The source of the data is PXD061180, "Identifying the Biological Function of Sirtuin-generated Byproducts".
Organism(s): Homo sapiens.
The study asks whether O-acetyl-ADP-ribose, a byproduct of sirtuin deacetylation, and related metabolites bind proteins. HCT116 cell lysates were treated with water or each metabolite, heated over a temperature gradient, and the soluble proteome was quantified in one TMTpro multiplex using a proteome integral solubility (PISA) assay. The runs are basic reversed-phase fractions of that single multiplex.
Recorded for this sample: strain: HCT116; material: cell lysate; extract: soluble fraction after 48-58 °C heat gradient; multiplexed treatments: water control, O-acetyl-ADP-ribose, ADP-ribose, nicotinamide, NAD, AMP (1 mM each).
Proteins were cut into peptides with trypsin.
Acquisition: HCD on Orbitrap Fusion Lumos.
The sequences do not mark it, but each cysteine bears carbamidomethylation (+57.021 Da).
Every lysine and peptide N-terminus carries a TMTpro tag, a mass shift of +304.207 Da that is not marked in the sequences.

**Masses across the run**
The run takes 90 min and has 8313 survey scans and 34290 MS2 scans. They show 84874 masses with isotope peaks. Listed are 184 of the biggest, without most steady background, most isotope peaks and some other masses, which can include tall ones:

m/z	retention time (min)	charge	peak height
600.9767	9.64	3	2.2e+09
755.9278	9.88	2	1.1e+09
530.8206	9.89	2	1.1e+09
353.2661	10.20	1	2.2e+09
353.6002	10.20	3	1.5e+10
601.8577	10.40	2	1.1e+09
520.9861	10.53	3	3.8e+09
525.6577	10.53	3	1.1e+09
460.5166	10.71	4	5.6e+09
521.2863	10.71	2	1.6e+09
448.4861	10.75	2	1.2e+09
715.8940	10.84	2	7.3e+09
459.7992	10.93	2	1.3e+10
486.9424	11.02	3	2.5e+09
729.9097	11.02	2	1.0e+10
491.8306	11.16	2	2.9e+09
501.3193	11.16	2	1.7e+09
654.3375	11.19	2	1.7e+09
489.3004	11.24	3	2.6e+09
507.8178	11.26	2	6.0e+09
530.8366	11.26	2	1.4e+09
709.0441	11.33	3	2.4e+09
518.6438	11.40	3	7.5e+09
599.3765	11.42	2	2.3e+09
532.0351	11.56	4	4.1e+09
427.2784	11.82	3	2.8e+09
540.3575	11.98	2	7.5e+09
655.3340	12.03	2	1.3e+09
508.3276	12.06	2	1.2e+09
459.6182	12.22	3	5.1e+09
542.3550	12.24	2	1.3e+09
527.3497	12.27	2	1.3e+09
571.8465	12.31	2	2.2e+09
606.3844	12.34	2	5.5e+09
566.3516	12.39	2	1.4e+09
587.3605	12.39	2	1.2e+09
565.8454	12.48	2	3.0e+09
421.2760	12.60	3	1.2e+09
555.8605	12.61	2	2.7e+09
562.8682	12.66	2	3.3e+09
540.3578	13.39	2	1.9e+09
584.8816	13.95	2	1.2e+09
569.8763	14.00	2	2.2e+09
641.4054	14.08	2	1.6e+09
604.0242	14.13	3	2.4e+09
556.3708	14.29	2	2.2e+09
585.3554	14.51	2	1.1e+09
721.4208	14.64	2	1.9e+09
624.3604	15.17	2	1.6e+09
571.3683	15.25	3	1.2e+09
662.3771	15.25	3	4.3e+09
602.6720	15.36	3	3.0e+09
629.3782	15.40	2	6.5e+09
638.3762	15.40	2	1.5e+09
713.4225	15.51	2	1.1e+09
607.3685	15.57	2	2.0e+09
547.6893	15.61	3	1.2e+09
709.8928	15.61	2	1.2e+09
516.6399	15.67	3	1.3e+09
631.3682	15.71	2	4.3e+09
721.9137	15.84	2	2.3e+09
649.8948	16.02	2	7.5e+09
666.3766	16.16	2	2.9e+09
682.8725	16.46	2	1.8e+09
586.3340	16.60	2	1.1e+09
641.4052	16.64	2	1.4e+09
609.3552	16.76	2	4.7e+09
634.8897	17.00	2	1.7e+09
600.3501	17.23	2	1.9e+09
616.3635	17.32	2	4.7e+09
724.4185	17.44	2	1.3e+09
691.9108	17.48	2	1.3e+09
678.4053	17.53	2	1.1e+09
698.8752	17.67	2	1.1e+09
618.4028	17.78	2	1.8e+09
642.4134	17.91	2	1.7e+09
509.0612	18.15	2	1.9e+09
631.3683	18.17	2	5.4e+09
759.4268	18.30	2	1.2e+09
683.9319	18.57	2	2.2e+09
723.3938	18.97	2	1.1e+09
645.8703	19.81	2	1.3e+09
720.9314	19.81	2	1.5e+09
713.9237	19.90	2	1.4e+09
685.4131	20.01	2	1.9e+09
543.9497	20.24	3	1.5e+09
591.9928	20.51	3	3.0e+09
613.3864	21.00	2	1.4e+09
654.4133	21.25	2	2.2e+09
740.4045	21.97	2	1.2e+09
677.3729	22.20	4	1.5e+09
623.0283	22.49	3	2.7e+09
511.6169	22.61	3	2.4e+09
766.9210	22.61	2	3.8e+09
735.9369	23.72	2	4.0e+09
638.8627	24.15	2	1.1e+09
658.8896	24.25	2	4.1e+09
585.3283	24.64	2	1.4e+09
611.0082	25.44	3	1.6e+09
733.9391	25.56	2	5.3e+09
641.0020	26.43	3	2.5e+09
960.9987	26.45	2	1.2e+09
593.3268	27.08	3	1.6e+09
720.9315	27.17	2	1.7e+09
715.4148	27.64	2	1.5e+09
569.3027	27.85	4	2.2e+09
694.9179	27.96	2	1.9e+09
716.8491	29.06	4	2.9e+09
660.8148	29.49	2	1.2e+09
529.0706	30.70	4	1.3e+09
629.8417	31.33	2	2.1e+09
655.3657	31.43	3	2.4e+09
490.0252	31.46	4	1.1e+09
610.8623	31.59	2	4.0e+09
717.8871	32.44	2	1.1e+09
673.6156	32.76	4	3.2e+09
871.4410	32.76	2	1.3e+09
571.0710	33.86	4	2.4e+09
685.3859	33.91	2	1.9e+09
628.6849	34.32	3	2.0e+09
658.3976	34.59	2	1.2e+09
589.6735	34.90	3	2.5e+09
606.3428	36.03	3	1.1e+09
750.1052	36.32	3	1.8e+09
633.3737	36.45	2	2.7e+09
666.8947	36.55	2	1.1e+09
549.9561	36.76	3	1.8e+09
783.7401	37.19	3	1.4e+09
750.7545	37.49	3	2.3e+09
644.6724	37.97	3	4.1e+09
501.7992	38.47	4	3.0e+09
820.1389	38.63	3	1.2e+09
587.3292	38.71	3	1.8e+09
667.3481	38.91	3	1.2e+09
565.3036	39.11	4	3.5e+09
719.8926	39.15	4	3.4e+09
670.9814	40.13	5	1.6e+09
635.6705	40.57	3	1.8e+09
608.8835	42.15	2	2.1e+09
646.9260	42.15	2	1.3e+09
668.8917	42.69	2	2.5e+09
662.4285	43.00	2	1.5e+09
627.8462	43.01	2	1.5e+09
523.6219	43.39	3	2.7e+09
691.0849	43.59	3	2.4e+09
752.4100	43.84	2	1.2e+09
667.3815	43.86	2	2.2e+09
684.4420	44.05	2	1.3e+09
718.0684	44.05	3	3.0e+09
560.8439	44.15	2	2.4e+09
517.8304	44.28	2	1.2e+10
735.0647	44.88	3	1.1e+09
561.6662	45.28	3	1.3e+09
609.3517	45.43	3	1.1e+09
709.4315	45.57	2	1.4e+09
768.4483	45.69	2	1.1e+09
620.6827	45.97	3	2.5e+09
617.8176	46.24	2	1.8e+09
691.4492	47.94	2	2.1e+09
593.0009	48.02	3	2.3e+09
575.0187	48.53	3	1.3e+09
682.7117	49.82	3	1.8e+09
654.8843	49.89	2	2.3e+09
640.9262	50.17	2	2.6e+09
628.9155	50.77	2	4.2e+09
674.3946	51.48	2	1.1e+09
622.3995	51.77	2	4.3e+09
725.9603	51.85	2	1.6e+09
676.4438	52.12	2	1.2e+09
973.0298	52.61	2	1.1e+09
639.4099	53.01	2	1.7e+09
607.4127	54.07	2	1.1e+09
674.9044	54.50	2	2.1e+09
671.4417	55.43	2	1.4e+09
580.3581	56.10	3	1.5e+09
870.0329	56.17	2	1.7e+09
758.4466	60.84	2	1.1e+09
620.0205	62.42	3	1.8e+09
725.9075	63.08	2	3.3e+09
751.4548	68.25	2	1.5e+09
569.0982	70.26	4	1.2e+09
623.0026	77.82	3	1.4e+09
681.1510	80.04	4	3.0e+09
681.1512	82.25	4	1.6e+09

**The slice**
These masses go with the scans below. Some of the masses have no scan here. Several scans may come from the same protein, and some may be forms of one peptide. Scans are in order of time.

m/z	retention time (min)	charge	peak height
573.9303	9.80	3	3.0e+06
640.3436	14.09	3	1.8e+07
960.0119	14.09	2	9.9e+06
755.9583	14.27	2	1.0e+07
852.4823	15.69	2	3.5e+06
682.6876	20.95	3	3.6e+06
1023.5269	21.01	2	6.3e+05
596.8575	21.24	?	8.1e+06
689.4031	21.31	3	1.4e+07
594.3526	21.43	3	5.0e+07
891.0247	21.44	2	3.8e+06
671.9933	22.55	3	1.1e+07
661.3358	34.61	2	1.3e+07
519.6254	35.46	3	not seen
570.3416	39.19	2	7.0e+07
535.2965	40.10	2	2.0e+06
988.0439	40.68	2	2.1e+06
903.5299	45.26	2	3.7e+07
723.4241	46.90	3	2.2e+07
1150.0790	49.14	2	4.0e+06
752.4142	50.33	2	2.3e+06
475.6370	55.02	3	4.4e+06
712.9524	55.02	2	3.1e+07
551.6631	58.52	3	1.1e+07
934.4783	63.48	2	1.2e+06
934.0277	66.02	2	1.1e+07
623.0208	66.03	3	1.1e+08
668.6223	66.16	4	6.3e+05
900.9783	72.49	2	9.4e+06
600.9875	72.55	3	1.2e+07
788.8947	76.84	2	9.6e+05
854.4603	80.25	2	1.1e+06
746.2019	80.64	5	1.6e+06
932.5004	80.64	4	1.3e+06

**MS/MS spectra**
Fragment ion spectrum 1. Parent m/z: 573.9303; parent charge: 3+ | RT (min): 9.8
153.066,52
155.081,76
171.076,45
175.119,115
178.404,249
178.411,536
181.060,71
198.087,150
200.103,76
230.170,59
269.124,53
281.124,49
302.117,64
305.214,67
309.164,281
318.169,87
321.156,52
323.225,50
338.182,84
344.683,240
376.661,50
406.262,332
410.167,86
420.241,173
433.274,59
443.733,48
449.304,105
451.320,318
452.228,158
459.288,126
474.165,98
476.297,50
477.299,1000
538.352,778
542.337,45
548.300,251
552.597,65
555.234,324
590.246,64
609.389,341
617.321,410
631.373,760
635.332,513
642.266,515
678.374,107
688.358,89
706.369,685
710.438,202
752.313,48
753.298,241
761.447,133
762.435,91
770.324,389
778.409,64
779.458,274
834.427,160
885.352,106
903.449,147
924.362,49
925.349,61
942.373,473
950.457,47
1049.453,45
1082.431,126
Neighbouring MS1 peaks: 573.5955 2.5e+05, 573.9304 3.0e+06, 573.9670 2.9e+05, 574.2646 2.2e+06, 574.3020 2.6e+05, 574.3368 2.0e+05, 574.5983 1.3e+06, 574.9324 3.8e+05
Peak assignments:
- 175.119: y1 +R
- 338.182: y2 +Y
- 555.234: y4 +GC
- 642.266: y5 +S
- 770.324: y6 +Q
- 885.352: y7 +D
- 942.373: y8 +G
- 406.262: b1 +T
- 477.299: b2 +A
- 631.373: b4 +PG
- 778.409: b5 +M(ox)
- 950.457: b7 +GD
- 321.156: y2-17
- 752.313: y6-18
- 753.298: y6-17
- 376.661: y6-18^2
- 924.362: y8-18
- 925.349: y8-17
- 1082.431: y10-64
- 459.288: b2-18
- 449.304: a2
- 552.597: parent-64^3
- 302.117: internal PGM(ox)
- 474.165: internal PGM(ox)GD
- 305.214: cleaved tag
Candidates:
#1 TAPGM(ox)GDQSGCYR: 0.99

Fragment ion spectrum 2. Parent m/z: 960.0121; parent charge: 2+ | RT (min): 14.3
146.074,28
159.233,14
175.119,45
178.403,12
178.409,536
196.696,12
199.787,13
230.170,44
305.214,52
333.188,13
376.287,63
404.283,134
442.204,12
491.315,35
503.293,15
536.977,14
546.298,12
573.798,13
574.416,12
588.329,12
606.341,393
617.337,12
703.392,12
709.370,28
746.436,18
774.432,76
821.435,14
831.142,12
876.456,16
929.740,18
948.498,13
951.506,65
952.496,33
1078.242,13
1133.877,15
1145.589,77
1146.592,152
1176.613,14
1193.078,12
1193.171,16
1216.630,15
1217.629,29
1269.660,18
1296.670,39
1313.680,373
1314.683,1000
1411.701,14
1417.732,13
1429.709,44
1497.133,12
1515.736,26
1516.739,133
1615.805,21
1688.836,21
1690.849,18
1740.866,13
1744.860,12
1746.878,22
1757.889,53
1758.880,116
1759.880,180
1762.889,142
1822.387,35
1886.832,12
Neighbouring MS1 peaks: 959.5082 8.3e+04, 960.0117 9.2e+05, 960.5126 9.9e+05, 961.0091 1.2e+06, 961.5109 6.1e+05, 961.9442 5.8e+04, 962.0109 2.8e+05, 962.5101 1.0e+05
Peak assignments:
- 175.119: y1 +R
- 333.188: y3 +SA
- 503.293: y5 +AV
- 876.456: y9
- 1145.589: y12 +PTA
- 1216.630: y13 +A
- 1313.680: y14 +P
- 1515.736: y16 +SD
- 404.283: b1 +V
- 491.315: b2 +S
- 606.341: b3 +D
- 703.392: b4 +P
- 774.432: b5 +A
- 1217.629: b10
- 588.329: b3-18
- 376.287: a1
- 746.436: a5
- 951.506: parent-17^2
- 305.214: cleaved tag
Candidates:
#1 VSDPAPTASSQAAVSAR: 0.99

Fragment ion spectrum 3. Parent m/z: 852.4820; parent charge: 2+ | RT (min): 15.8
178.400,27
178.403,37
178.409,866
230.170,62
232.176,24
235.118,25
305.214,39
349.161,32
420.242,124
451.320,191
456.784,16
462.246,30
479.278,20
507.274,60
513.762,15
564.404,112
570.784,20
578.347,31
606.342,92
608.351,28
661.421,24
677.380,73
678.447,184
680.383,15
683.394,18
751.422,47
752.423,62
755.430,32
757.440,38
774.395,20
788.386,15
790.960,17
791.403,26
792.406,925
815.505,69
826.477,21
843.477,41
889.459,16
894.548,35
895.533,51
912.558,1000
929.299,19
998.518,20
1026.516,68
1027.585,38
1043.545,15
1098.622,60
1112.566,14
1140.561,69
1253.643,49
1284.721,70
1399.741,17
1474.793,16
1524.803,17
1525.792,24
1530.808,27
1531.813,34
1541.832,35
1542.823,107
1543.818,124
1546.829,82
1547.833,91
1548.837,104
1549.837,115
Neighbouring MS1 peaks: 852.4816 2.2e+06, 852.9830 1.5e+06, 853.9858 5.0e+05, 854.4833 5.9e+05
Peak assignments:
- 451.320: y1 +K
- 564.404: y2 +L
- 678.447: y3 +N
- 815.505: y4 +H
- 912.558: y5 +P
- 456.784: y5^2
- 1027.585: y6 +D
- 1098.622: y7 +A
- 1284.721: y9 +SV
- 420.242: b1 +D
- 507.274: b2 +S
- 606.342: b3 +V
- 677.380: b4 +A
- 792.406: b5 +D
- 889.459: b6 +P
- 1026.516: b7 +H
- 513.762: b7^2
- 1140.561: b8 +N
- 570.784: b8^2
- 1253.643: b9 +L
- 661.421: y3-17
- 895.533: y5-17
- 774.395: b5-18
- 479.278: a2
- 578.347: a3
- 998.518: a7
- 1112.566: a8
- 843.477: parent-18^2
- 235.118: internal PH
- 349.161: internal PHN
- 462.246: internal PHNL
- 305.214: cleaved tag
Candidates:
#1 DSVADPHNLK: 0.99

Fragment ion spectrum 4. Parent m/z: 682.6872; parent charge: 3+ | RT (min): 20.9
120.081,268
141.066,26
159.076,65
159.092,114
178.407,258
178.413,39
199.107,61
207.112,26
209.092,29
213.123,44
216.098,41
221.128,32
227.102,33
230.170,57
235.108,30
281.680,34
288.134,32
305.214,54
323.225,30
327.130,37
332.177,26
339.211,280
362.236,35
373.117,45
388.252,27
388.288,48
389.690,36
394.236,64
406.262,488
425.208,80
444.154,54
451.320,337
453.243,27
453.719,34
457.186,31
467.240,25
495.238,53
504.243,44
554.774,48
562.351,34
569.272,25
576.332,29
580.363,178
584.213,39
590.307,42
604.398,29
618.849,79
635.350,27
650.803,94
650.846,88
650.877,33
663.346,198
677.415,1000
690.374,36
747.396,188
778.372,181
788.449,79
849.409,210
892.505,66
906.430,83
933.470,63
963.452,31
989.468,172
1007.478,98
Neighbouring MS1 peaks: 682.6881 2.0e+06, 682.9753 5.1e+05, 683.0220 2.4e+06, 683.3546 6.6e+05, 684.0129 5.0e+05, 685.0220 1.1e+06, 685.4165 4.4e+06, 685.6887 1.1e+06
Peak assignments:
- 451.320: y1 +K
- 580.363: y2 +E
- 677.415: y3 +P
- 339.211: y3^2
- 892.505: y5 +SQ
- 406.262: b1 +T
- 663.346: b3 +PC
- 778.372: b4 +N(deam)
- 849.409: b5 +A
- 906.430: b6 +G
- 1007.478: b7 +T
- 562.351: y2-18
- 281.680: y2-18^2
- 788.449: y4-17
- 394.236: y4-18^2
- 989.468: b7-18
- 635.350: a3
- 141.066: internal GT-18
- 159.076: internal GT
- 199.107: internal PE-28
- 207.112: internal FS-28
- 209.092: internal PE-18
- 216.098: internal SQ
- 227.102: internal PE
- 235.108: internal FS
- 373.117: internal PCN(deam)
- 444.154: internal PCN(deam)A
- 120.081: imm(F)
- 305.214: cleaved tag
Candidates:
#1 TPCN(deam)AGTFSQPEK: 0.99

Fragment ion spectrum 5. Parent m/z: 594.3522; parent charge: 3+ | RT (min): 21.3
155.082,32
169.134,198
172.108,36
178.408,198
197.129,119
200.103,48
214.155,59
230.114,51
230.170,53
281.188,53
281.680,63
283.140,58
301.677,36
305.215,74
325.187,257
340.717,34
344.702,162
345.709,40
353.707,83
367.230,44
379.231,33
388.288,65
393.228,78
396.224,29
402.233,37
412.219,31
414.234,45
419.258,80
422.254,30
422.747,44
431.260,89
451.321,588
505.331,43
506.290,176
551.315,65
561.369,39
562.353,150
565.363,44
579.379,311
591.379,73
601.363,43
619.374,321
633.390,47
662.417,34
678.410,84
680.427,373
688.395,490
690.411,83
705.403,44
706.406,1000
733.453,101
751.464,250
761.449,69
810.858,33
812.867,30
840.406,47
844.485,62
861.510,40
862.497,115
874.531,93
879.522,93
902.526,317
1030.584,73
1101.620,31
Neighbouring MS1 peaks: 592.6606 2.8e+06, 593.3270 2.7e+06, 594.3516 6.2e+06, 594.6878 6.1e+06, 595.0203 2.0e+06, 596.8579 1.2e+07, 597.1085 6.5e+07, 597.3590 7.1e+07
Peak assignments:
- 451.321: y1 +K
- 579.379: y2 +Q
- 680.427: y3 +T
- 340.717: y3^2
- 751.464: y4 +A
- 879.522: y5 +Q
- 419.258: b1 +N
- 506.290: b2 +S
- 619.374: b3 +L
- 706.406: b4 +S
- 902.526: b6 +PV
- 1030.584: b7 +Q
- 1101.620: b8 +A
- 561.369: y2-18
- 562.353: y2-17
- 281.680: y2-17^2
- 662.417: y3-18
- 733.453: y4-18
- 367.230: y4-18^2
- 861.510: y5-18
- 862.497: y5-17
- 431.260: y5-18^2
- 601.363: b3-18
- 688.395: b4-18
- 591.379: a3
- 678.410: a4
- 874.531: a6
- 169.134: internal PV-28
- 172.108: internal QA-28
- 197.129: internal PV
- 200.103: internal QA
- 230.114: internal TQ
- 325.187: internal PVQ
- 396.224: internal PVQA
- 412.219: internal SPVQ
- 305.215: cleaved tag
Candidates:
#1 NSLSPVQATQK: 0.99

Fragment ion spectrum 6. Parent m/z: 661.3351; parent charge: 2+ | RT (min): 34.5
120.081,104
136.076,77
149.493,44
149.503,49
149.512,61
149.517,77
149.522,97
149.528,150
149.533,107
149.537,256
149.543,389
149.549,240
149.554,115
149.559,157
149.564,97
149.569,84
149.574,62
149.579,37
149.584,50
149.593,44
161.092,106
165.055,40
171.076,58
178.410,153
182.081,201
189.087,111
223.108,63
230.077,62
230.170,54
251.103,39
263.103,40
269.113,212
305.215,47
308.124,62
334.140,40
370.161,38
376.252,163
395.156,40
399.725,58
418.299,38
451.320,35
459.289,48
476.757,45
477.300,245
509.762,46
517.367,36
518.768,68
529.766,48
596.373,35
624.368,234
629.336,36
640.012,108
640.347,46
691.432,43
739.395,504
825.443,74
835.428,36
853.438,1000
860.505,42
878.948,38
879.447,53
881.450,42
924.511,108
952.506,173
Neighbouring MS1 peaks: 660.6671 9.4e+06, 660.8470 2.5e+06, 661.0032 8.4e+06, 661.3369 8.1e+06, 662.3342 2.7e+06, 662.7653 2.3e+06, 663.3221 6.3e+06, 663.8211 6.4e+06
Peak assignments:
- 182.081: y1 +Y
- 269.113: y2 +S
- 370.161: y3 +T
- 376.252: b1 +A
- 477.300: b2 +T
- 624.368: b3 +F
- 739.395: b4 +D
- 853.438: b5 +N
- 952.506: b6 +V
- 251.103: y2-18
- 459.289: b2-18
- 835.428: b5-18
- 596.373: a3
- 825.443: a5
- 924.511: a6
- 161.092: internal TS-28
- 171.076: internal TS-18
- 189.087: internal TS
- 230.077: internal DN
- 263.103: internal FD
- 120.081: imm(F)
- 136.076: imm(Y)
- 305.215: cleaved tag
Candidates:
#1 ATFDNVTSY: 0.99

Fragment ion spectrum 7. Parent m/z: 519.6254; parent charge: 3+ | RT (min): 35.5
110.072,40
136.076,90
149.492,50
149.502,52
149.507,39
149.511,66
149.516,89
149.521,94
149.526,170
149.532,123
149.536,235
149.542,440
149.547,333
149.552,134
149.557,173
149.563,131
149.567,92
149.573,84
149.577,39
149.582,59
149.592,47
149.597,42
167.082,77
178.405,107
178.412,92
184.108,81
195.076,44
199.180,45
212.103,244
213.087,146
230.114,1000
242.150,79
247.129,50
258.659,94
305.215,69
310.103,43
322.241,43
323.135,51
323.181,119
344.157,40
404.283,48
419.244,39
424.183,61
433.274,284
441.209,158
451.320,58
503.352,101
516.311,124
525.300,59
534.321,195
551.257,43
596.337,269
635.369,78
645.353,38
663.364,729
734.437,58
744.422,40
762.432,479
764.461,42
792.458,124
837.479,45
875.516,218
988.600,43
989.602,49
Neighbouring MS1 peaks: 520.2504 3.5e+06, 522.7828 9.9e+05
Peak assignments:
- 230.114: y2 +PN
- 344.157: y3 +N
- 441.209: y4 +P
- 433.274: b1 +Q
- 534.321: b2 +T
- 663.364: b3 +E
- 762.432: b4 +V
- 875.516: b5 +L
- 988.600: b6 +L
- 212.103: y2-18
- 213.087: y2-17
- 424.183: y4-17
- 516.311: b2-18
- 645.353: b3-18
- 744.422: b4-18
- 635.369: a3
- 734.437: a4
- 242.150: internal LQ
- 305.215: cleaved tag
- 989.602: b6+i
Candidates:
#1 QTEVLLQPNPN: 0.99

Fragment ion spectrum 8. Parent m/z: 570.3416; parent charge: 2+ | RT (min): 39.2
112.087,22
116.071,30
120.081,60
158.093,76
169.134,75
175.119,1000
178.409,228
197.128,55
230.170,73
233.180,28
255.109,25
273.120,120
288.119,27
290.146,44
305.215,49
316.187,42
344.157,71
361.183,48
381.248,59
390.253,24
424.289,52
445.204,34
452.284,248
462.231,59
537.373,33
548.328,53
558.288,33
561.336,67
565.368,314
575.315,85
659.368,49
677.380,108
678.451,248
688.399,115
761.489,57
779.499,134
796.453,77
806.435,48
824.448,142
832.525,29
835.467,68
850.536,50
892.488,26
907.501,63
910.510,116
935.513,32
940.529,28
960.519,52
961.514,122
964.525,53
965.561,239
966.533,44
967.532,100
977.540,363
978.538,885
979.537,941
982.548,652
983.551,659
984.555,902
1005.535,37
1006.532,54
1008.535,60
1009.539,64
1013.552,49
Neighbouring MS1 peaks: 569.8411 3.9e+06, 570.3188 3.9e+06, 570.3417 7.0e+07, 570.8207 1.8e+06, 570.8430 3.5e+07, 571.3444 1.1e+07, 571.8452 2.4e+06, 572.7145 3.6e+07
Peak assignments:
- 175.119: y1 +R
- 290.146: y2 +D
- 361.183: y3 +A
- 462.231: y4 +T
- 575.315: y5 +L
- 688.399: y6 +I
- 452.284: b1 +F
- 565.368: b2 +I
- 678.451: b3 +L
- 779.499: b4 +T
- 850.536: b5 +A
- 965.561: b6 +D
- 158.093: y1-17
- 273.120: y2-17
- 344.157: y3-17
- 445.204: y4-17
- 558.288: y5-17
- 761.489: b4-18
- 832.525: b5-18
- 424.289: a1
- 537.373: a2
- 561.336: parent-18^2
- 288.119: internal TAD
- 112.087: imm(R-17)
- 120.081: imm(F)
- 305.215: cleaved tag
Candidates:
#1 FILTADR: 0.99

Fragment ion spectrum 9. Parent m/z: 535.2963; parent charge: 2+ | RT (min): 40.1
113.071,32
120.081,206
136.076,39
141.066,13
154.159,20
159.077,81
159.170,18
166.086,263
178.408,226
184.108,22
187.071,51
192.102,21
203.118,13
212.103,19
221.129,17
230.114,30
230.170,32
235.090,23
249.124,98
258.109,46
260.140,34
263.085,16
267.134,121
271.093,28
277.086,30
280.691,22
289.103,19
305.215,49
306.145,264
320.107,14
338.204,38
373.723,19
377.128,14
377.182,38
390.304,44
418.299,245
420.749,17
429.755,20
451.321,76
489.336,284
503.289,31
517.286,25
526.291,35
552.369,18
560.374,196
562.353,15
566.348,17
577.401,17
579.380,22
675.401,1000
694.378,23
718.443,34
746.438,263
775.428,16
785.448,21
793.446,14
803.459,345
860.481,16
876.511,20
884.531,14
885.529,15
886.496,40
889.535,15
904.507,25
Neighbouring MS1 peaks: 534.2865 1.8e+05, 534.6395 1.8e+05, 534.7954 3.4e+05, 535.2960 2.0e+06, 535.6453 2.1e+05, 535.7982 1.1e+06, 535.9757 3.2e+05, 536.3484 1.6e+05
Peak assignments:
- 166.086: y1 +F
- 267.134: y2 +T
- 418.299: b1 +L
- 489.336: b2 +A
- 560.374: b3 +A
- 675.401: b4 +D
- 746.438: b5 +A
- 803.459: b6 +G
- 904.507: b7 +T
- 249.124: y2-18
- 306.145: y3-18
- 377.182: y4-18
- 785.448: b6-18
- 886.496: b7-18
- 390.304: a1
- 718.443: a5
- 876.511: a7
- 526.291: parent-18^2
- 141.066: internal GT-18
- 159.077: internal GT
- 187.071: internal AD
- 212.103: internal AGT-18
- 230.114: internal AGT
- 258.109: internal AAD
- 120.081: imm(F)
- 305.215: cleaved tag
Candidates:
#1 LAADAGTF: 0.99

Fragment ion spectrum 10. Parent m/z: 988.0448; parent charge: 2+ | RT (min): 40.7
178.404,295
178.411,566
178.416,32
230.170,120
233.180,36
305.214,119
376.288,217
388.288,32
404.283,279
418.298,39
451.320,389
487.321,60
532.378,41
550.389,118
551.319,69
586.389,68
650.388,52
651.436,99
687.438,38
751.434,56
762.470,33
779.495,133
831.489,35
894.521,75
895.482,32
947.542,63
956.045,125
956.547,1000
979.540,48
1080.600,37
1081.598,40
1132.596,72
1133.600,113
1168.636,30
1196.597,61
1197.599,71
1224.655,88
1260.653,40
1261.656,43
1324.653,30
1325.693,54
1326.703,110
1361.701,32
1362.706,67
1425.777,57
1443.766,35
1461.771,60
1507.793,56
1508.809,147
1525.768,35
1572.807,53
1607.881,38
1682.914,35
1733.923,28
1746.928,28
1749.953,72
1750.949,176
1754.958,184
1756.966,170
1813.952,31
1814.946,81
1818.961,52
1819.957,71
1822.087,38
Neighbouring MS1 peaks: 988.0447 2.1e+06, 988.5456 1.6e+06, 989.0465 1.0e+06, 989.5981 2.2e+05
Peak assignments:
- 451.320: y1 +K
- 550.389: y2 +V
- 651.436: y3 +T
- 779.495: y4 +Q
- 894.521: y5 +D
- 1080.600: y6 +W
- 1224.655: y8 +GS
- 1325.693: y9 +T
- 404.283: b1 +V
- 551.319: b2 +M(ox)
- 650.388: b3 +V
- 751.434: b4 +T
- 895.482: b6 +GS
- 1196.597: b8 +WD
- 1324.653: b9 +Q
- 532.378: y2-18
- 762.470: y4-17
- 487.321: b2-64
- 586.389: b3-64
- 687.438: b4-64
- 831.489: b6-64
- 1132.596: b8-64
- 1260.653: b9-64
- 1361.701: b10-64
- 376.288: a1
- 956.045: parent-64^2
- 979.540: parent-17^2
- 305.214: cleaved tag
- 1081.598: y6+i
- 1197.599: b8+i
- 1261.656: b9-64+i
Candidates:
#1 VM(ox)VTGSWDQTVK: 0.99

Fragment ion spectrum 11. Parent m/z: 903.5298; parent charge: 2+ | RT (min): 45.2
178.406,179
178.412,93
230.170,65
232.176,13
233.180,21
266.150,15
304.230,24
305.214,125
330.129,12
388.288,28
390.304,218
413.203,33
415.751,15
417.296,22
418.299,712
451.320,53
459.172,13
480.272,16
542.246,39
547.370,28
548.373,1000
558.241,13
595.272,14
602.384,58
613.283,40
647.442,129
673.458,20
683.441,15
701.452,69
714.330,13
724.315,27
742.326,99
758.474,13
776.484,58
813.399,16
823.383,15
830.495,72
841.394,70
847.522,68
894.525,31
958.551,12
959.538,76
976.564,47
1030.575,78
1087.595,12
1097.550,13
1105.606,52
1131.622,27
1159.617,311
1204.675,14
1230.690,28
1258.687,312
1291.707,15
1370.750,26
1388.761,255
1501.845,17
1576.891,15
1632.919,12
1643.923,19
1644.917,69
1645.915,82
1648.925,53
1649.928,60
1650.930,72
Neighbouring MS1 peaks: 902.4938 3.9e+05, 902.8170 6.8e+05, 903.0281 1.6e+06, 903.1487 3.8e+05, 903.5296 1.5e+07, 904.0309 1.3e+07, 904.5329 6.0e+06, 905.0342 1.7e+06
Peak assignments:
- 451.320: y1 +K
- 548.373: y2 +P
- 647.442: y3 +V
- 776.484: y4 +E
- 847.522: y5 +A
- 976.564: y6 +E
- 1105.606: y7 +E
- 1204.675: y8 +V
- 1291.707: y9 +S
- 1388.761: y10 +P
- 418.299: b1 +L
- 602.384: b3 +PS
- 701.452: b4 +V
- 830.495: b5 +E
- 959.538: b6 +E
- 1030.575: b7 +A
- 1159.617: b8 +E
- 1258.687: b9 +V
- 758.474: y4-18
- 415.751: y5-17^2
- 958.551: y6-18
- 480.272: y6-17^2
- 1087.595: y7-18
- 1370.750: y10-18
- 683.441: b4-18
- 390.304: a1
- 673.458: a4
- 1131.622: a8
- 1230.690: a9
- 894.525: parent-18^2
- 330.129: internal EEA
- 413.203: internal PSVE
- 459.172: internal EEAE
- 542.246: internal PSVEE
- 613.283: internal PSVEEA
- 305.214: cleaved tag
Candidates:
#1 LPSVEEAEVPK: 0.99

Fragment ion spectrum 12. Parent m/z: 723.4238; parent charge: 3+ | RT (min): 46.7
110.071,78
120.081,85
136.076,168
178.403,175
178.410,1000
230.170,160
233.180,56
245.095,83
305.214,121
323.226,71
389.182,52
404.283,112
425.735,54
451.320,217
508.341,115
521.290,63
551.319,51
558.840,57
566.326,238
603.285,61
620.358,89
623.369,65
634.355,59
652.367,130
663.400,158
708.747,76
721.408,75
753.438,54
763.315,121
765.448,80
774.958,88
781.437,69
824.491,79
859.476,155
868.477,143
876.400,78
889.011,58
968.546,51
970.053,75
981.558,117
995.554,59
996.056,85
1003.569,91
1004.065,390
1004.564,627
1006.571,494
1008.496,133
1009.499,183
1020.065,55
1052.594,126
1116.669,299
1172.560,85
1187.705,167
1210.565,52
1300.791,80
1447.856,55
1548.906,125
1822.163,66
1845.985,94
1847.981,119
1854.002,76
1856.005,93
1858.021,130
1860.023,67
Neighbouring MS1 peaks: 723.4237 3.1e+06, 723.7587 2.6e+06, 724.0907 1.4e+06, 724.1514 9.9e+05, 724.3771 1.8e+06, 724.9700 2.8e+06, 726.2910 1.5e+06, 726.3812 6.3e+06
Peak assignments:
- 451.320: y1 +K
- 663.400: y3 +PD
- 1116.669: y7
- 558.840: y7^2
- 1187.705: y8 +A
- 1300.791: y9 +L
- 1447.856: y10 +F
- 1548.906: y11 +T
- 774.958: y11^2
- 824.491: y12^2 +V
- 889.011: y13^2 +E
- 521.290: b2 +SE
- 620.358: b3 +V
- 721.408: b4 +T
- 868.477: b5 +F
- 981.558: b6 +L
- 1052.594: b7 +A
- 753.438: b11^2
- 859.476: b13^2 +PD
- 120.081: imm(F)
- 305.214: cleaved tag
Candidates:
#1 SEVTFLAPVTRPDK: 0.99

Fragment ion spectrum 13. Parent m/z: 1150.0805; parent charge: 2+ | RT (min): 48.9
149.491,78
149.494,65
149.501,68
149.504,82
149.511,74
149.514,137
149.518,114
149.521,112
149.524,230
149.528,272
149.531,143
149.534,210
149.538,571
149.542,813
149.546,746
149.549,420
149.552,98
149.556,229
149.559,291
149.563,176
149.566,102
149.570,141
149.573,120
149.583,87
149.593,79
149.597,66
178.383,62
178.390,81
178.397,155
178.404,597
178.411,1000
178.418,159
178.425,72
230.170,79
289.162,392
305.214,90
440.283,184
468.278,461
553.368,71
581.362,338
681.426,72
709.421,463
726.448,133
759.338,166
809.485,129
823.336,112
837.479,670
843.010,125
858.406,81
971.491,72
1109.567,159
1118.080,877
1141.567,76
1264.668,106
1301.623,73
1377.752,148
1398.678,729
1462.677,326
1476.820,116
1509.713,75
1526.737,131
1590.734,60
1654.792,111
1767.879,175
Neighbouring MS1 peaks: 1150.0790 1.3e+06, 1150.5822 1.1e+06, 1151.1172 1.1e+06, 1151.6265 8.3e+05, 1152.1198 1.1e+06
Peak assignments:
- 289.162: y2 +NR
- 823.336: y7
- 1462.677: y13
- 1590.734: y14 +Q
- 468.278: b1 +Y
- 581.362: b2 +L
- 709.421: b3 +Q
- 837.479: b4 +Q
- 1264.668: b8
- 1377.752: b9 +L
- 1476.820: b10 +V
- 759.338: y7-64
- 858.406: y8-64
- 971.491: y9-64
- 1301.623: y12-64
- 1398.678: y13-64
- 1526.737: y14-64
- 1654.792: y15-64
- 1767.879: y16-64
- 440.283: a1
- 553.368: a2
- 681.426: a3
- 809.485: a4
- 1118.080: parent-64^2
- 1141.567: parent-17^2
- 305.214: cleaved tag
Candidates:
#1 YLQQPGCLLVGTNM(ox)DNR: 0.99

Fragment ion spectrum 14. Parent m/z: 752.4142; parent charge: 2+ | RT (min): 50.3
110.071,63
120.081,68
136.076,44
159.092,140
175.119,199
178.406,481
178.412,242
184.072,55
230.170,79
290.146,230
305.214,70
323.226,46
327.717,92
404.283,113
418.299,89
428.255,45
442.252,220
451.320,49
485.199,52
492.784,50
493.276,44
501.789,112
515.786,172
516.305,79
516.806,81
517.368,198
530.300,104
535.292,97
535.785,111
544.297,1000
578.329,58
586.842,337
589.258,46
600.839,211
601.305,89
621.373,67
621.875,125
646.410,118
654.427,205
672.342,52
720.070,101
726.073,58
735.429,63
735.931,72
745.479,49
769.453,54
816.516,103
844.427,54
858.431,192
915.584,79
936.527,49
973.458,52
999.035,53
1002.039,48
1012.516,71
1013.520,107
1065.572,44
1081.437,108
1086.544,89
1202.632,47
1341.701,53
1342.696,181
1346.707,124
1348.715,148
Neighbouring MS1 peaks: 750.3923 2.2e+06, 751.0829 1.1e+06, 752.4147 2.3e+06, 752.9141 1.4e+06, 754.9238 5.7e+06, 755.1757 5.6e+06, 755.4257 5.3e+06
Peak assignments:
- 175.119: y1 +R
- 290.146: y2 +D
- 589.258: y5 +SPD
- 858.431: y8 +VAV
- 973.458: y9 +D
- 1086.544: y10 +L
- 418.299: b1 +L
- 646.410: b3 +LD
- 745.479: b4 +V
- 816.516: b5 +A
- 915.584: b6 +V
- 485.199: y4-17
- 305.214: cleaved tag
Candidates:
#1 LLDVAVSPDDR: 0.90

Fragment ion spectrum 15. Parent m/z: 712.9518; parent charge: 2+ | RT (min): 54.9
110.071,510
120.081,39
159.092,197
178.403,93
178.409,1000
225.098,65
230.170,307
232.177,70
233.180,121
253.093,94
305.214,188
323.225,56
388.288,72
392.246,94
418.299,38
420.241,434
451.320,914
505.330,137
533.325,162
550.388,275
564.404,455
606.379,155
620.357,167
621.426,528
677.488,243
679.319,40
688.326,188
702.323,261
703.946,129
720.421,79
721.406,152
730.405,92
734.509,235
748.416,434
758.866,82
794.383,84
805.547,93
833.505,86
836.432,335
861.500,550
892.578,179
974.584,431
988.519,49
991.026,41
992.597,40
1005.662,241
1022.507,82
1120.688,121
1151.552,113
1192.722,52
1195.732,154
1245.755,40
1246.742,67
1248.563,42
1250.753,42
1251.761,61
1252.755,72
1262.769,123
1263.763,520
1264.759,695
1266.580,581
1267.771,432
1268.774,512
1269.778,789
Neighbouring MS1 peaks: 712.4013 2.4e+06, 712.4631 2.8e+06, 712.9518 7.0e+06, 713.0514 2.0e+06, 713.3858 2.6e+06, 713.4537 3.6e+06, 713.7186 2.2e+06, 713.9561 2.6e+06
Peak assignments:
- 451.320: y1 +K
- 564.404: y2 +L
- 677.488: y3 +I
- 805.547: y4 +Q
- 892.578: y5 +S
- 1005.662: y6 +L
- 420.241: b1 +D
- 533.325: b2 +L
- 620.357: b3 +S
- 748.416: b4 +Q
- 861.500: b5 +I
- 974.584: b6 +L
- 730.405: b4-18
- 392.246: a1
- 505.330: a2
- 720.421: a4
- 833.505: a5
- 703.946: parent-18^2
- 305.214: cleaved tag
Candidates:
#1 DLSQILK: 0.99

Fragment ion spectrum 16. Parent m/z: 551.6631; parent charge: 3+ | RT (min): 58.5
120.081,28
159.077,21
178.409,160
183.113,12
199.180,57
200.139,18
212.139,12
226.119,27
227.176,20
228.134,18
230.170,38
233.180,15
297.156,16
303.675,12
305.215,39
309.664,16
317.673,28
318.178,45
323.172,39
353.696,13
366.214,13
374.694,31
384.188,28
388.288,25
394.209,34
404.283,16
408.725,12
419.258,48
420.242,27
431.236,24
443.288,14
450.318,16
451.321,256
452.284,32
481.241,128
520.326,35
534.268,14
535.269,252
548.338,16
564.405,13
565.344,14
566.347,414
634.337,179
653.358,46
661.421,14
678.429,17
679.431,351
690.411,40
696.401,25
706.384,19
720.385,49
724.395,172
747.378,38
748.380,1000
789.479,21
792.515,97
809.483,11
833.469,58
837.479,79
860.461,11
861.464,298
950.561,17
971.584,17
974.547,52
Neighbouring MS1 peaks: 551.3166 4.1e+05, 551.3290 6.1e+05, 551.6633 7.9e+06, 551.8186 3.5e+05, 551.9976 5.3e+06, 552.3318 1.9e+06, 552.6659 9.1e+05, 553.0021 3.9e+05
Peak assignments:
- 451.321: y1 +K
- 566.347: y2 +D
- 679.431: y3 +L
- 792.515: y4 +L
- 420.242: b1 +D
- 535.269: b2 +D
- 634.337: b3 +V
- 748.380: b4 +N
- 861.464: b5 +I
- 974.547: b6 +L
- 548.338: y2-18
- 661.421: y3-18
- 720.385: a4
- 833.469: a5
- 199.180: internal IL-28
- 200.139: internal NI-28
- 227.176: internal IL
- 228.134: internal NI
- 305.215: cleaved tag
Candidates:
#1 DDVNILLDK: 0.99

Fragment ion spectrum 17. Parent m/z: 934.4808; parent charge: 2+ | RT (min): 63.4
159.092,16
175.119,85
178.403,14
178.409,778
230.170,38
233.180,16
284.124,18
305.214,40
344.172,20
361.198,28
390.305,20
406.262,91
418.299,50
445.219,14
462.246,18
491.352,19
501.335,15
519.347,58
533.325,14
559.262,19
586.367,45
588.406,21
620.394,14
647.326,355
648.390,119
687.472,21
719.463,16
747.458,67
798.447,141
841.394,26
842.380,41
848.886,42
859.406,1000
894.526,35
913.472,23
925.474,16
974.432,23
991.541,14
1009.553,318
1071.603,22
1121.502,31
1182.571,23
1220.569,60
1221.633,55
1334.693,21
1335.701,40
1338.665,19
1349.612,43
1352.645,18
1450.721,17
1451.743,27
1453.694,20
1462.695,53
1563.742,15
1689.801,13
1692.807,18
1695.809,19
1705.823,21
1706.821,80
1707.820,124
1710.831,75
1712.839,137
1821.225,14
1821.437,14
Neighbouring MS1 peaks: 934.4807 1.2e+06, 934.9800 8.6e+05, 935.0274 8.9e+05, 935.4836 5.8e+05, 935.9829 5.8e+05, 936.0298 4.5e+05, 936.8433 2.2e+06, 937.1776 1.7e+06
Peak assignments:
- 175.119: y1 +R
- 361.198: y2 +W
- 462.246: y3 +T
- 647.326: y5 +AN
- 859.406: y7 +PD
- 974.432: y8 +D
- 1121.502: y9 +F
- 1220.569: y10 +V
- 1349.612: y11 +E
- 1462.695: y12 +I
- 406.262: b1 +T
- 519.347: b2 +I
- 648.390: b3 +E
- 747.458: b4 +V
- 894.526: b5 +F
- 1009.553: b6 +D
- 1221.633: b8 +PD
- 344.172: y2-17
- 445.219: y3-17
- 559.262: y4-17
- 841.394: y7-18
- 842.380: y7-17
- 501.335: b2-18
- 991.541: b6-18
- 491.352: a2
- 620.394: a3
- 719.463: a4
- 925.474: parent-18^2
- 284.124: internal PDA
- 159.092: imm(W)
- 305.214: cleaved tag
Candidates:
#1 TIEVFDPDANTWR: 0.99

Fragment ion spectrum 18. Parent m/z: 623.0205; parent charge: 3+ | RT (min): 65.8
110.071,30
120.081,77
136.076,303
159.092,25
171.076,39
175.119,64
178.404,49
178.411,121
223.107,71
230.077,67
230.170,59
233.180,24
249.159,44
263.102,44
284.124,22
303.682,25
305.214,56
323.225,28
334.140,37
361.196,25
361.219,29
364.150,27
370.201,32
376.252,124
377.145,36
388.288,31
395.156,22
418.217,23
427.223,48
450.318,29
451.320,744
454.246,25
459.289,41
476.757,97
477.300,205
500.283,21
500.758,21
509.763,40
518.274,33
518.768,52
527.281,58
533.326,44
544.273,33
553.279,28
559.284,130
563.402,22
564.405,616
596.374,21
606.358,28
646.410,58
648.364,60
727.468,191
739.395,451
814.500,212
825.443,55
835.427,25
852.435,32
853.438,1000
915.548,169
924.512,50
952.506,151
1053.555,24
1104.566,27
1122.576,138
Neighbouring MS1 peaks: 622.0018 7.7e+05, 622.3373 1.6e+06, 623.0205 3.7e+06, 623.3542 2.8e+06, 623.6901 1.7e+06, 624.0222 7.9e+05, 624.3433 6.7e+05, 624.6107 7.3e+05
Relative to scan 6, the neutral mass is about 545.38 Da heavier. The peaks in common include that scan's b1, b2, b4, b5 and b6. Moved by the same mass: scan 6's y1 to 727.468 (y3 here), y2 to 814.500 (y4 here), y3 to 915.548 (y5 here).
Peak assignments:
- 451.320: y1 +K
- 564.405: y2 +L
- 727.468: y3 +Y
- 814.500: y4 +S
- 915.548: y5 +T
- 376.252: b1 +A
- 477.300: b2 +T
- 739.395: b4 +FD
- 853.438: b5 +N
- 952.506: b6 +V
- 1053.555: b7 +T
- 459.289: b2-18
- 606.358: b3-18
- 835.427: b5-18
- 1122.576: b8-18
- 596.374: a3
- 825.443: a5
- 924.512: a6
- 230.077: internal DN
- 263.102: internal FD
- 364.150: internal TFD
- 377.145: internal FDN
- 120.081: imm(F)
- 136.076: imm(Y)
- 305.214: cleaved tag
Candidates:
#1 ATFDNVTSYLK: 0.99

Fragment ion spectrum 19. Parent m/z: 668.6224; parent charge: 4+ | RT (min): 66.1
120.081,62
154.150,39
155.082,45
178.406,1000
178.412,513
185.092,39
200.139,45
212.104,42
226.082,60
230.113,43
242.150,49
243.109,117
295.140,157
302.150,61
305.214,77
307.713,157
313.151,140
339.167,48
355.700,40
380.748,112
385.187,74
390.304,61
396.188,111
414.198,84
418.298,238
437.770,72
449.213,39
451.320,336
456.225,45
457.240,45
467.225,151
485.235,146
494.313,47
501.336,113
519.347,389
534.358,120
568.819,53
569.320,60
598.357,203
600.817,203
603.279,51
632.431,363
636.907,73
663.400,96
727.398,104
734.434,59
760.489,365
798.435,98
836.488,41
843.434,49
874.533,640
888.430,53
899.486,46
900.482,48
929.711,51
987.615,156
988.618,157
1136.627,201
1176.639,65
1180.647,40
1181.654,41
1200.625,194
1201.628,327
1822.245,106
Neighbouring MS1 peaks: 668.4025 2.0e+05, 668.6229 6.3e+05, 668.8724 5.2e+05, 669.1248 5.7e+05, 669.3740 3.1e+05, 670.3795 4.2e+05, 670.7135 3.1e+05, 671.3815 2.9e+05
Peak assignments:
- 451.320: y1 +K
- 598.357: y2 +M(ox)
- 727.398: y3 +E
- 798.435: y4 +A
- 899.486: y5 +T
- 1200.625: y8 +PGF
- 600.817: y8^2
- 418.298: b1 +I
- 519.347: b2 +T
- 632.431: b3 +L
- 760.489: b4 +Q
- 874.533: b5 +N
- 987.615: b6 +I
- 534.358: y2-64
- 663.400: y3-64
- 734.434: y4-64
- 1136.627: y8-64
- 568.819: y8-64^2
- 501.336: b2-18
- 390.304: a1
- 155.082: internal PG
- 185.092: internal PS
- 212.104: internal QT-18
- 230.113: internal QT
- 242.150: internal LQ
- 243.109: internal QN
- 295.140: internal PSQ-18
- 302.150: internal PGF
- 313.151: internal PSQ
- 414.198: internal PSQT
- 457.240: internal TLQN
- 485.235: internal PSQTA
- 603.279: internal PGFTAE
- 120.081: imm(F)
- 305.214: cleaved tag
- 569.320: y8-64^2+i
- 900.482: y5+i
- 988.618: b6+i
Candidates:
#1 ITLQNIPSQTAPGFTAEM(ox)K: 0.99

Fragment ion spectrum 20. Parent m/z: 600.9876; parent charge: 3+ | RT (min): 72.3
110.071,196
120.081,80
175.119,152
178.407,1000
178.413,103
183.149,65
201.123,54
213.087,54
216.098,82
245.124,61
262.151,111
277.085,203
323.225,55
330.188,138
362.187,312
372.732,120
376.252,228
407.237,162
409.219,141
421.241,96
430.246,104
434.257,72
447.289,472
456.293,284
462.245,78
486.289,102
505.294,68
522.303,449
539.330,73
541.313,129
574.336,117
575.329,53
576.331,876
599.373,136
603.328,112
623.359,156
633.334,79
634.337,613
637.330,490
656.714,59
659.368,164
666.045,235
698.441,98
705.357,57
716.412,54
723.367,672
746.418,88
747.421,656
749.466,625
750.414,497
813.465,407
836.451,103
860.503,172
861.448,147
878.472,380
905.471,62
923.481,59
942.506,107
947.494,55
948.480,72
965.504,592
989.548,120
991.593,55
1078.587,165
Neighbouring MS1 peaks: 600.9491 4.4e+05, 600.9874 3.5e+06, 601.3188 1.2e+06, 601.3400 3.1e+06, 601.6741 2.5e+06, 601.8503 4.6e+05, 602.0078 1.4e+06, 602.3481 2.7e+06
Peak assignments:
- 175.119: y1 +R
- 262.151: y2 +S
- 409.219: y3 +F
- 522.303: y4 +L
- 637.330: y5 +D
- 750.414: y6 +L
- 878.472: y7 +Q
- 965.504: y8 +S
- 1078.587: y9 +L
- 376.252: b1 +A
- 447.289: b2 +A
- 576.331: b3 +E
- 723.367: b4 +M(ox)
- 836.451: b5 +L
- 923.481: b6 +S
- 245.124: y2-17
- 861.448: y7-17
- 947.494: y8-18
- 948.480: y8-17
- 659.368: b4-64
- 705.357: b4-18
- 905.471: b6-18
- 201.123: internal LS
- 216.098: internal SQ
- 277.085: internal EM(ox)
- 120.081: imm(F)
Candidates:
#1 AAEM(ox)LSQLDLFSR: 0.99

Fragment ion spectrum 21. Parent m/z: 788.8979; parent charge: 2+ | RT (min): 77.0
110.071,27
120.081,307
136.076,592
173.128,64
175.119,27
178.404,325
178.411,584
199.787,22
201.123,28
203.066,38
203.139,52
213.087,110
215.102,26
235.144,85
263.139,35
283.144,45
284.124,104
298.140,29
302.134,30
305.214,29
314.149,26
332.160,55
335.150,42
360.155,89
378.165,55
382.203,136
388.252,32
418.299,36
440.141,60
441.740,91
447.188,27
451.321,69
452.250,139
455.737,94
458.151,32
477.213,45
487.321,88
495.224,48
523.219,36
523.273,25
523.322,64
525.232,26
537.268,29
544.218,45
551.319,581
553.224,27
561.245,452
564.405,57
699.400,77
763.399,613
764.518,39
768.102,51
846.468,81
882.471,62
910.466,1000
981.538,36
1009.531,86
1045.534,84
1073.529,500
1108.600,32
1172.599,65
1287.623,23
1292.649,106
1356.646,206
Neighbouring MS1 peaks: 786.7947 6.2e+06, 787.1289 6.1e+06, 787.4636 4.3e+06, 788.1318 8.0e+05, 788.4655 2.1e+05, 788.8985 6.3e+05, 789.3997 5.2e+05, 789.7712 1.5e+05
Peak assignments:
- 203.139: y2 +IA
- 452.250: b1 +M(ox)
- 551.319: b2 +V
- 763.399: b4 +PD
- 910.466: b5 +F
- 1073.529: b6 +Y
- 1172.599: b7 +V
- 1287.623: b8 +D
- 487.321: b2-64
- 699.400: b4-64
- 846.468: b5-64
- 1009.531: b6-64
- 1108.600: b7-64
- 1356.646: b9-18
- 523.322: a2
- 882.471: a5
- 1045.534: a6
- 173.128: internal SI-28
- 201.123: internal SI
- 203.066: internal DS
- 213.087: internal PD
- 215.102: internal VD
- 235.144: internal YV-28
- 263.139: internal YV
- 284.124: internal VDS-18
- 302.134: internal VDS
- 360.155: internal PDF
- 378.165: internal YVD
- 523.219: internal PDFY
- 525.232: internal DFYV
- 120.081: imm(F)
- 136.076: imm(Y)
- 305.214: cleaved tag
Candidates:
#1 M(ox)VPDFYVDSIA: 0.99

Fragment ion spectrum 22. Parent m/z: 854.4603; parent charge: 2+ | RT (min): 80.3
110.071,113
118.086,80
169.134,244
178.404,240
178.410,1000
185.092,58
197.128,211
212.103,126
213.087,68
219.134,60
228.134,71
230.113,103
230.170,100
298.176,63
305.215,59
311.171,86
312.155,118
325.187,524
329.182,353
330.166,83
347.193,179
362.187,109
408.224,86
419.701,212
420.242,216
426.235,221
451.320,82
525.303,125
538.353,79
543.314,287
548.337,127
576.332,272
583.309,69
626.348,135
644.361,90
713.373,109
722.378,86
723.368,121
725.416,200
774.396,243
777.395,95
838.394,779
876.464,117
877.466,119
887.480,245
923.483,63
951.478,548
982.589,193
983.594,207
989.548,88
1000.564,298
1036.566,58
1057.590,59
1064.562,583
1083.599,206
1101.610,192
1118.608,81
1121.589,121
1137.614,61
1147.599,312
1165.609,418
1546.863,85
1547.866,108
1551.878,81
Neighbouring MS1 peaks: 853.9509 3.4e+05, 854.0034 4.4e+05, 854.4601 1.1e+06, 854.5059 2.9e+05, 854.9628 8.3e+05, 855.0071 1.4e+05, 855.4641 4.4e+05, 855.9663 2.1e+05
Peak assignments:
- 118.086: y1 +V
- 219.134: y2 +T
- 347.193: y3 +Q
- 543.314: y5 +PV
- 644.361: y6 +T
- 420.242: b1 +D
- 576.332: b3 +GV
- 723.368: b4 +M(ox)
- 838.394: b5 +D
- 951.478: b6 +L
- 1064.562: b7 +L
- 1165.609: b8 +T
- 329.182: y3-18
- 330.166: y3-17
- 525.303: y5-18
- 626.348: y6-18
- 774.396: b5-64
- 887.480: b6-64
- 1000.564: b7-64
- 1101.610: b8-64
- 1147.599: b8-18
- 548.337: a3
- 923.483: a6
- 1036.566: a7
- 1137.614: a8
- 298.176: internal TPV
- 325.187: internal PVQ
- 426.235: internal TPVQ
- 305.215: cleaved tag
Candidates:
#1 DGVM(ox)DLLTPVQTV: 0.99

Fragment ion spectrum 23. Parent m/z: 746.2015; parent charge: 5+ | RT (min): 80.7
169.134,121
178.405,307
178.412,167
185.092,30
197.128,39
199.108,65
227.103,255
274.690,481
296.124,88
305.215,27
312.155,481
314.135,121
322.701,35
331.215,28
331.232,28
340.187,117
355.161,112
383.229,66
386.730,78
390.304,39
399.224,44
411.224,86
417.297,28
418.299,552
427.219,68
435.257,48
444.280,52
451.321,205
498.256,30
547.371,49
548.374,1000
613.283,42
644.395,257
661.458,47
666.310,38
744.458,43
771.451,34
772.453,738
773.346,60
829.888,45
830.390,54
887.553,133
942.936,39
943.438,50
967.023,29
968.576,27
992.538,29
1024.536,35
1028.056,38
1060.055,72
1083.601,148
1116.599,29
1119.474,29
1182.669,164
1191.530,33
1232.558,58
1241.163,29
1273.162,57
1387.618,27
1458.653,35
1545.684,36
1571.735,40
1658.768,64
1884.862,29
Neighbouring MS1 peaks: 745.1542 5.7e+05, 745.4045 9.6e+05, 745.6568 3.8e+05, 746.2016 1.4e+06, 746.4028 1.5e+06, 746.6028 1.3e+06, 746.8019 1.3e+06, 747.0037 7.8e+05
Peak assignments:
- 451.321: y1 +K
- 548.374: y2 +P
- 274.690: y2^2
- 661.458: y3 +L
- 331.232: y3^2
- 887.553: y5 +PE
- 444.280: y5^2
- 967.023: y14^2
- 1024.536: y15^2 +D
- 1060.055: y16^2 +A
- 1116.599: y17^2 +I
- 1273.162: y20^2 +PSE
- 418.299: b1 +L
- 644.395: b3 +PE
- 772.453: b4 +Q
- 968.576: b6 +PV
- 1083.601: b7 +D
- 1182.669: b8 +V
- 992.538: y15-64^2
- 1028.056: y16-64^2
- 1241.163: y20-64^2
- 390.304: a1
- 744.458: a4
- 169.134: internal PV-28
- 185.092: internal PS
- 197.128: internal PV
- 199.108: internal PE-28
- 227.103: internal PE
- 296.124: internal PSE-18
- 312.155: internal PVD
- 314.135: internal PSE
- 340.187: internal ELP
- 355.161: internal PEQ
- 411.224: internal PVDV
- 427.219: internal PSEI
- 498.256: internal PSEIA
- 613.283: internal PSEIAD
- 666.310: internal PEQPVD
- 305.215: cleaved tag
Candidates:
#1 LPEQPVDVPSEIADSSM(ox)TRPQELPELPK: 0.99

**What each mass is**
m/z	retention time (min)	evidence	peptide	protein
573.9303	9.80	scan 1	TAPGM(ox)GDQSGCYR	RBM4 (or a close relative)
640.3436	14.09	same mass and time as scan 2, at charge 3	VSDPAPTASSQAAVSAR	STXBP2
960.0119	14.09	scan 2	VSDPAPTASSQAAVSAR	STXBP2
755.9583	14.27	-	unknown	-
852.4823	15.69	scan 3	DSVADPHNLK	FAHD2A (or a close relative)
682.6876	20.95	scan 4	TPCN(deam)AGTFSQPEK	BUB3
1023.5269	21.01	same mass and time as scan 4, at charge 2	TPCN(deam)AGTFSQPEK	BUB3
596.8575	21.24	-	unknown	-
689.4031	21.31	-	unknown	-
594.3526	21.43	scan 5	NSLSPVQATQK	LAD1
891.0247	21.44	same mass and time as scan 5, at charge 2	NSLSPVQATQK	LAD1
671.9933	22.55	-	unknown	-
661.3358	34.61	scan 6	ATFDNVTSY	WDR4
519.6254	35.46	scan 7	QTEVLLQPNPN	SH3GLB1
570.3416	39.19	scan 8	FILTADR	WDR4
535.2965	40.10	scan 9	LAADAGTF	SH3GLB1
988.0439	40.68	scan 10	VM(ox)VTGSWDQTVK	BUB3
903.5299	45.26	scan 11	LPSVEEAEVPK	LAD1
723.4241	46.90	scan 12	SEVTFLAPVTRPDK	FAHD2A
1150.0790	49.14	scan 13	YLQQPGCLLVGTNM(ox)DNR	PGP
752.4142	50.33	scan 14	LLDVAVSPDDR	WDR4
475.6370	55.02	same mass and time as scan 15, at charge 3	DLSQILK	STXBP2 (or a close relative)
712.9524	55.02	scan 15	DLSQILK	STXBP2 (or a close relative)
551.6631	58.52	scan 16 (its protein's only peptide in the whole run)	DDVNILLDK	SKA3 (rests on one peptide)
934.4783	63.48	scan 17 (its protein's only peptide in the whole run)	TIEVFDPDANTWR	KLHL20 (rests on one peptide)
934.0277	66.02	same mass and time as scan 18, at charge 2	ATFDNVTSYLK	WDR4
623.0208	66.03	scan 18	ATFDNVTSYLK	WDR4
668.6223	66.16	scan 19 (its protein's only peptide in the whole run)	ITLQNIPSQTAPGFTAEM(ox)K	AGTPBP1 (rests on one peptide)
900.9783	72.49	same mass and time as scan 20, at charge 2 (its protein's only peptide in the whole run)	AAEM(ox)LSQLDLFSR	IGBP1 (rests on one peptide)
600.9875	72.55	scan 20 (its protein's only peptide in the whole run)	AAEM(ox)LSQLDLFSR	IGBP1 (rests on one peptide)
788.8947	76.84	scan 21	M(ox)VPDFYVDSIA	PGP
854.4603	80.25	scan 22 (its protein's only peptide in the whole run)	DGVM(ox)DLLTPVQTV	PARS2 (rests on one peptide)
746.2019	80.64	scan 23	LPEQPVDVPSEIADSSM(ox)TRPQELPELPK	SON
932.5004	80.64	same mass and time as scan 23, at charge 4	LPEQPVDVPSEIADSSM(ox)TRPQELPELPK	SON

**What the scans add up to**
- Scans 2 and 15: 2 peptides of Syntaxin-binding protein 2 (STXBP2, Q15833). These scans cover residues 325-331 and 499-515 of its 593 residues. 1 of the peptides could also come from a close relative.
- Scans 3 and 12: 2 peptides of Oxaloacetate tautomerase FAHD2A, mitochondrial (FAHD2A, Q96GK7). These scans cover residues 94-107 and 225-234 of its 314 residues. 1 of the peptides could also come from a close relative.
- Scans 4 and 10: 2 peptides of Mitotic checkpoint protein BUB3 (BUB3, O43684). These scans cover residues 110-121 and 127-139 of its 328 residues.
- Scans 5 and 11: 2 peptides of Ladinin-1 (LAD1, O00515). These scans cover residues 62-72 and 120-130 of its 517 residues.
- Scans 6, 8, 14 and 18: 4 peptides of tRNA (guanine-N(7)-)-methyltransferase non-catalytic subunit WDR4 (WDR4, P57081). These scans cover residues 148-165 and 363-373 of its 412 residues.
- Scans 7 and 9: 2 peptides of Endophilin-B1 (SH3GLB1, Q9Y371). These scans cover residues 11-18 and 62-72 of its 365 residues.
- Scans 13 and 21: 2 peptides of Glycerol-3-phosphate phosphatase (PGP, A6NDG6). These scans cover residues 187-203 and 303-313 of its 321 residues.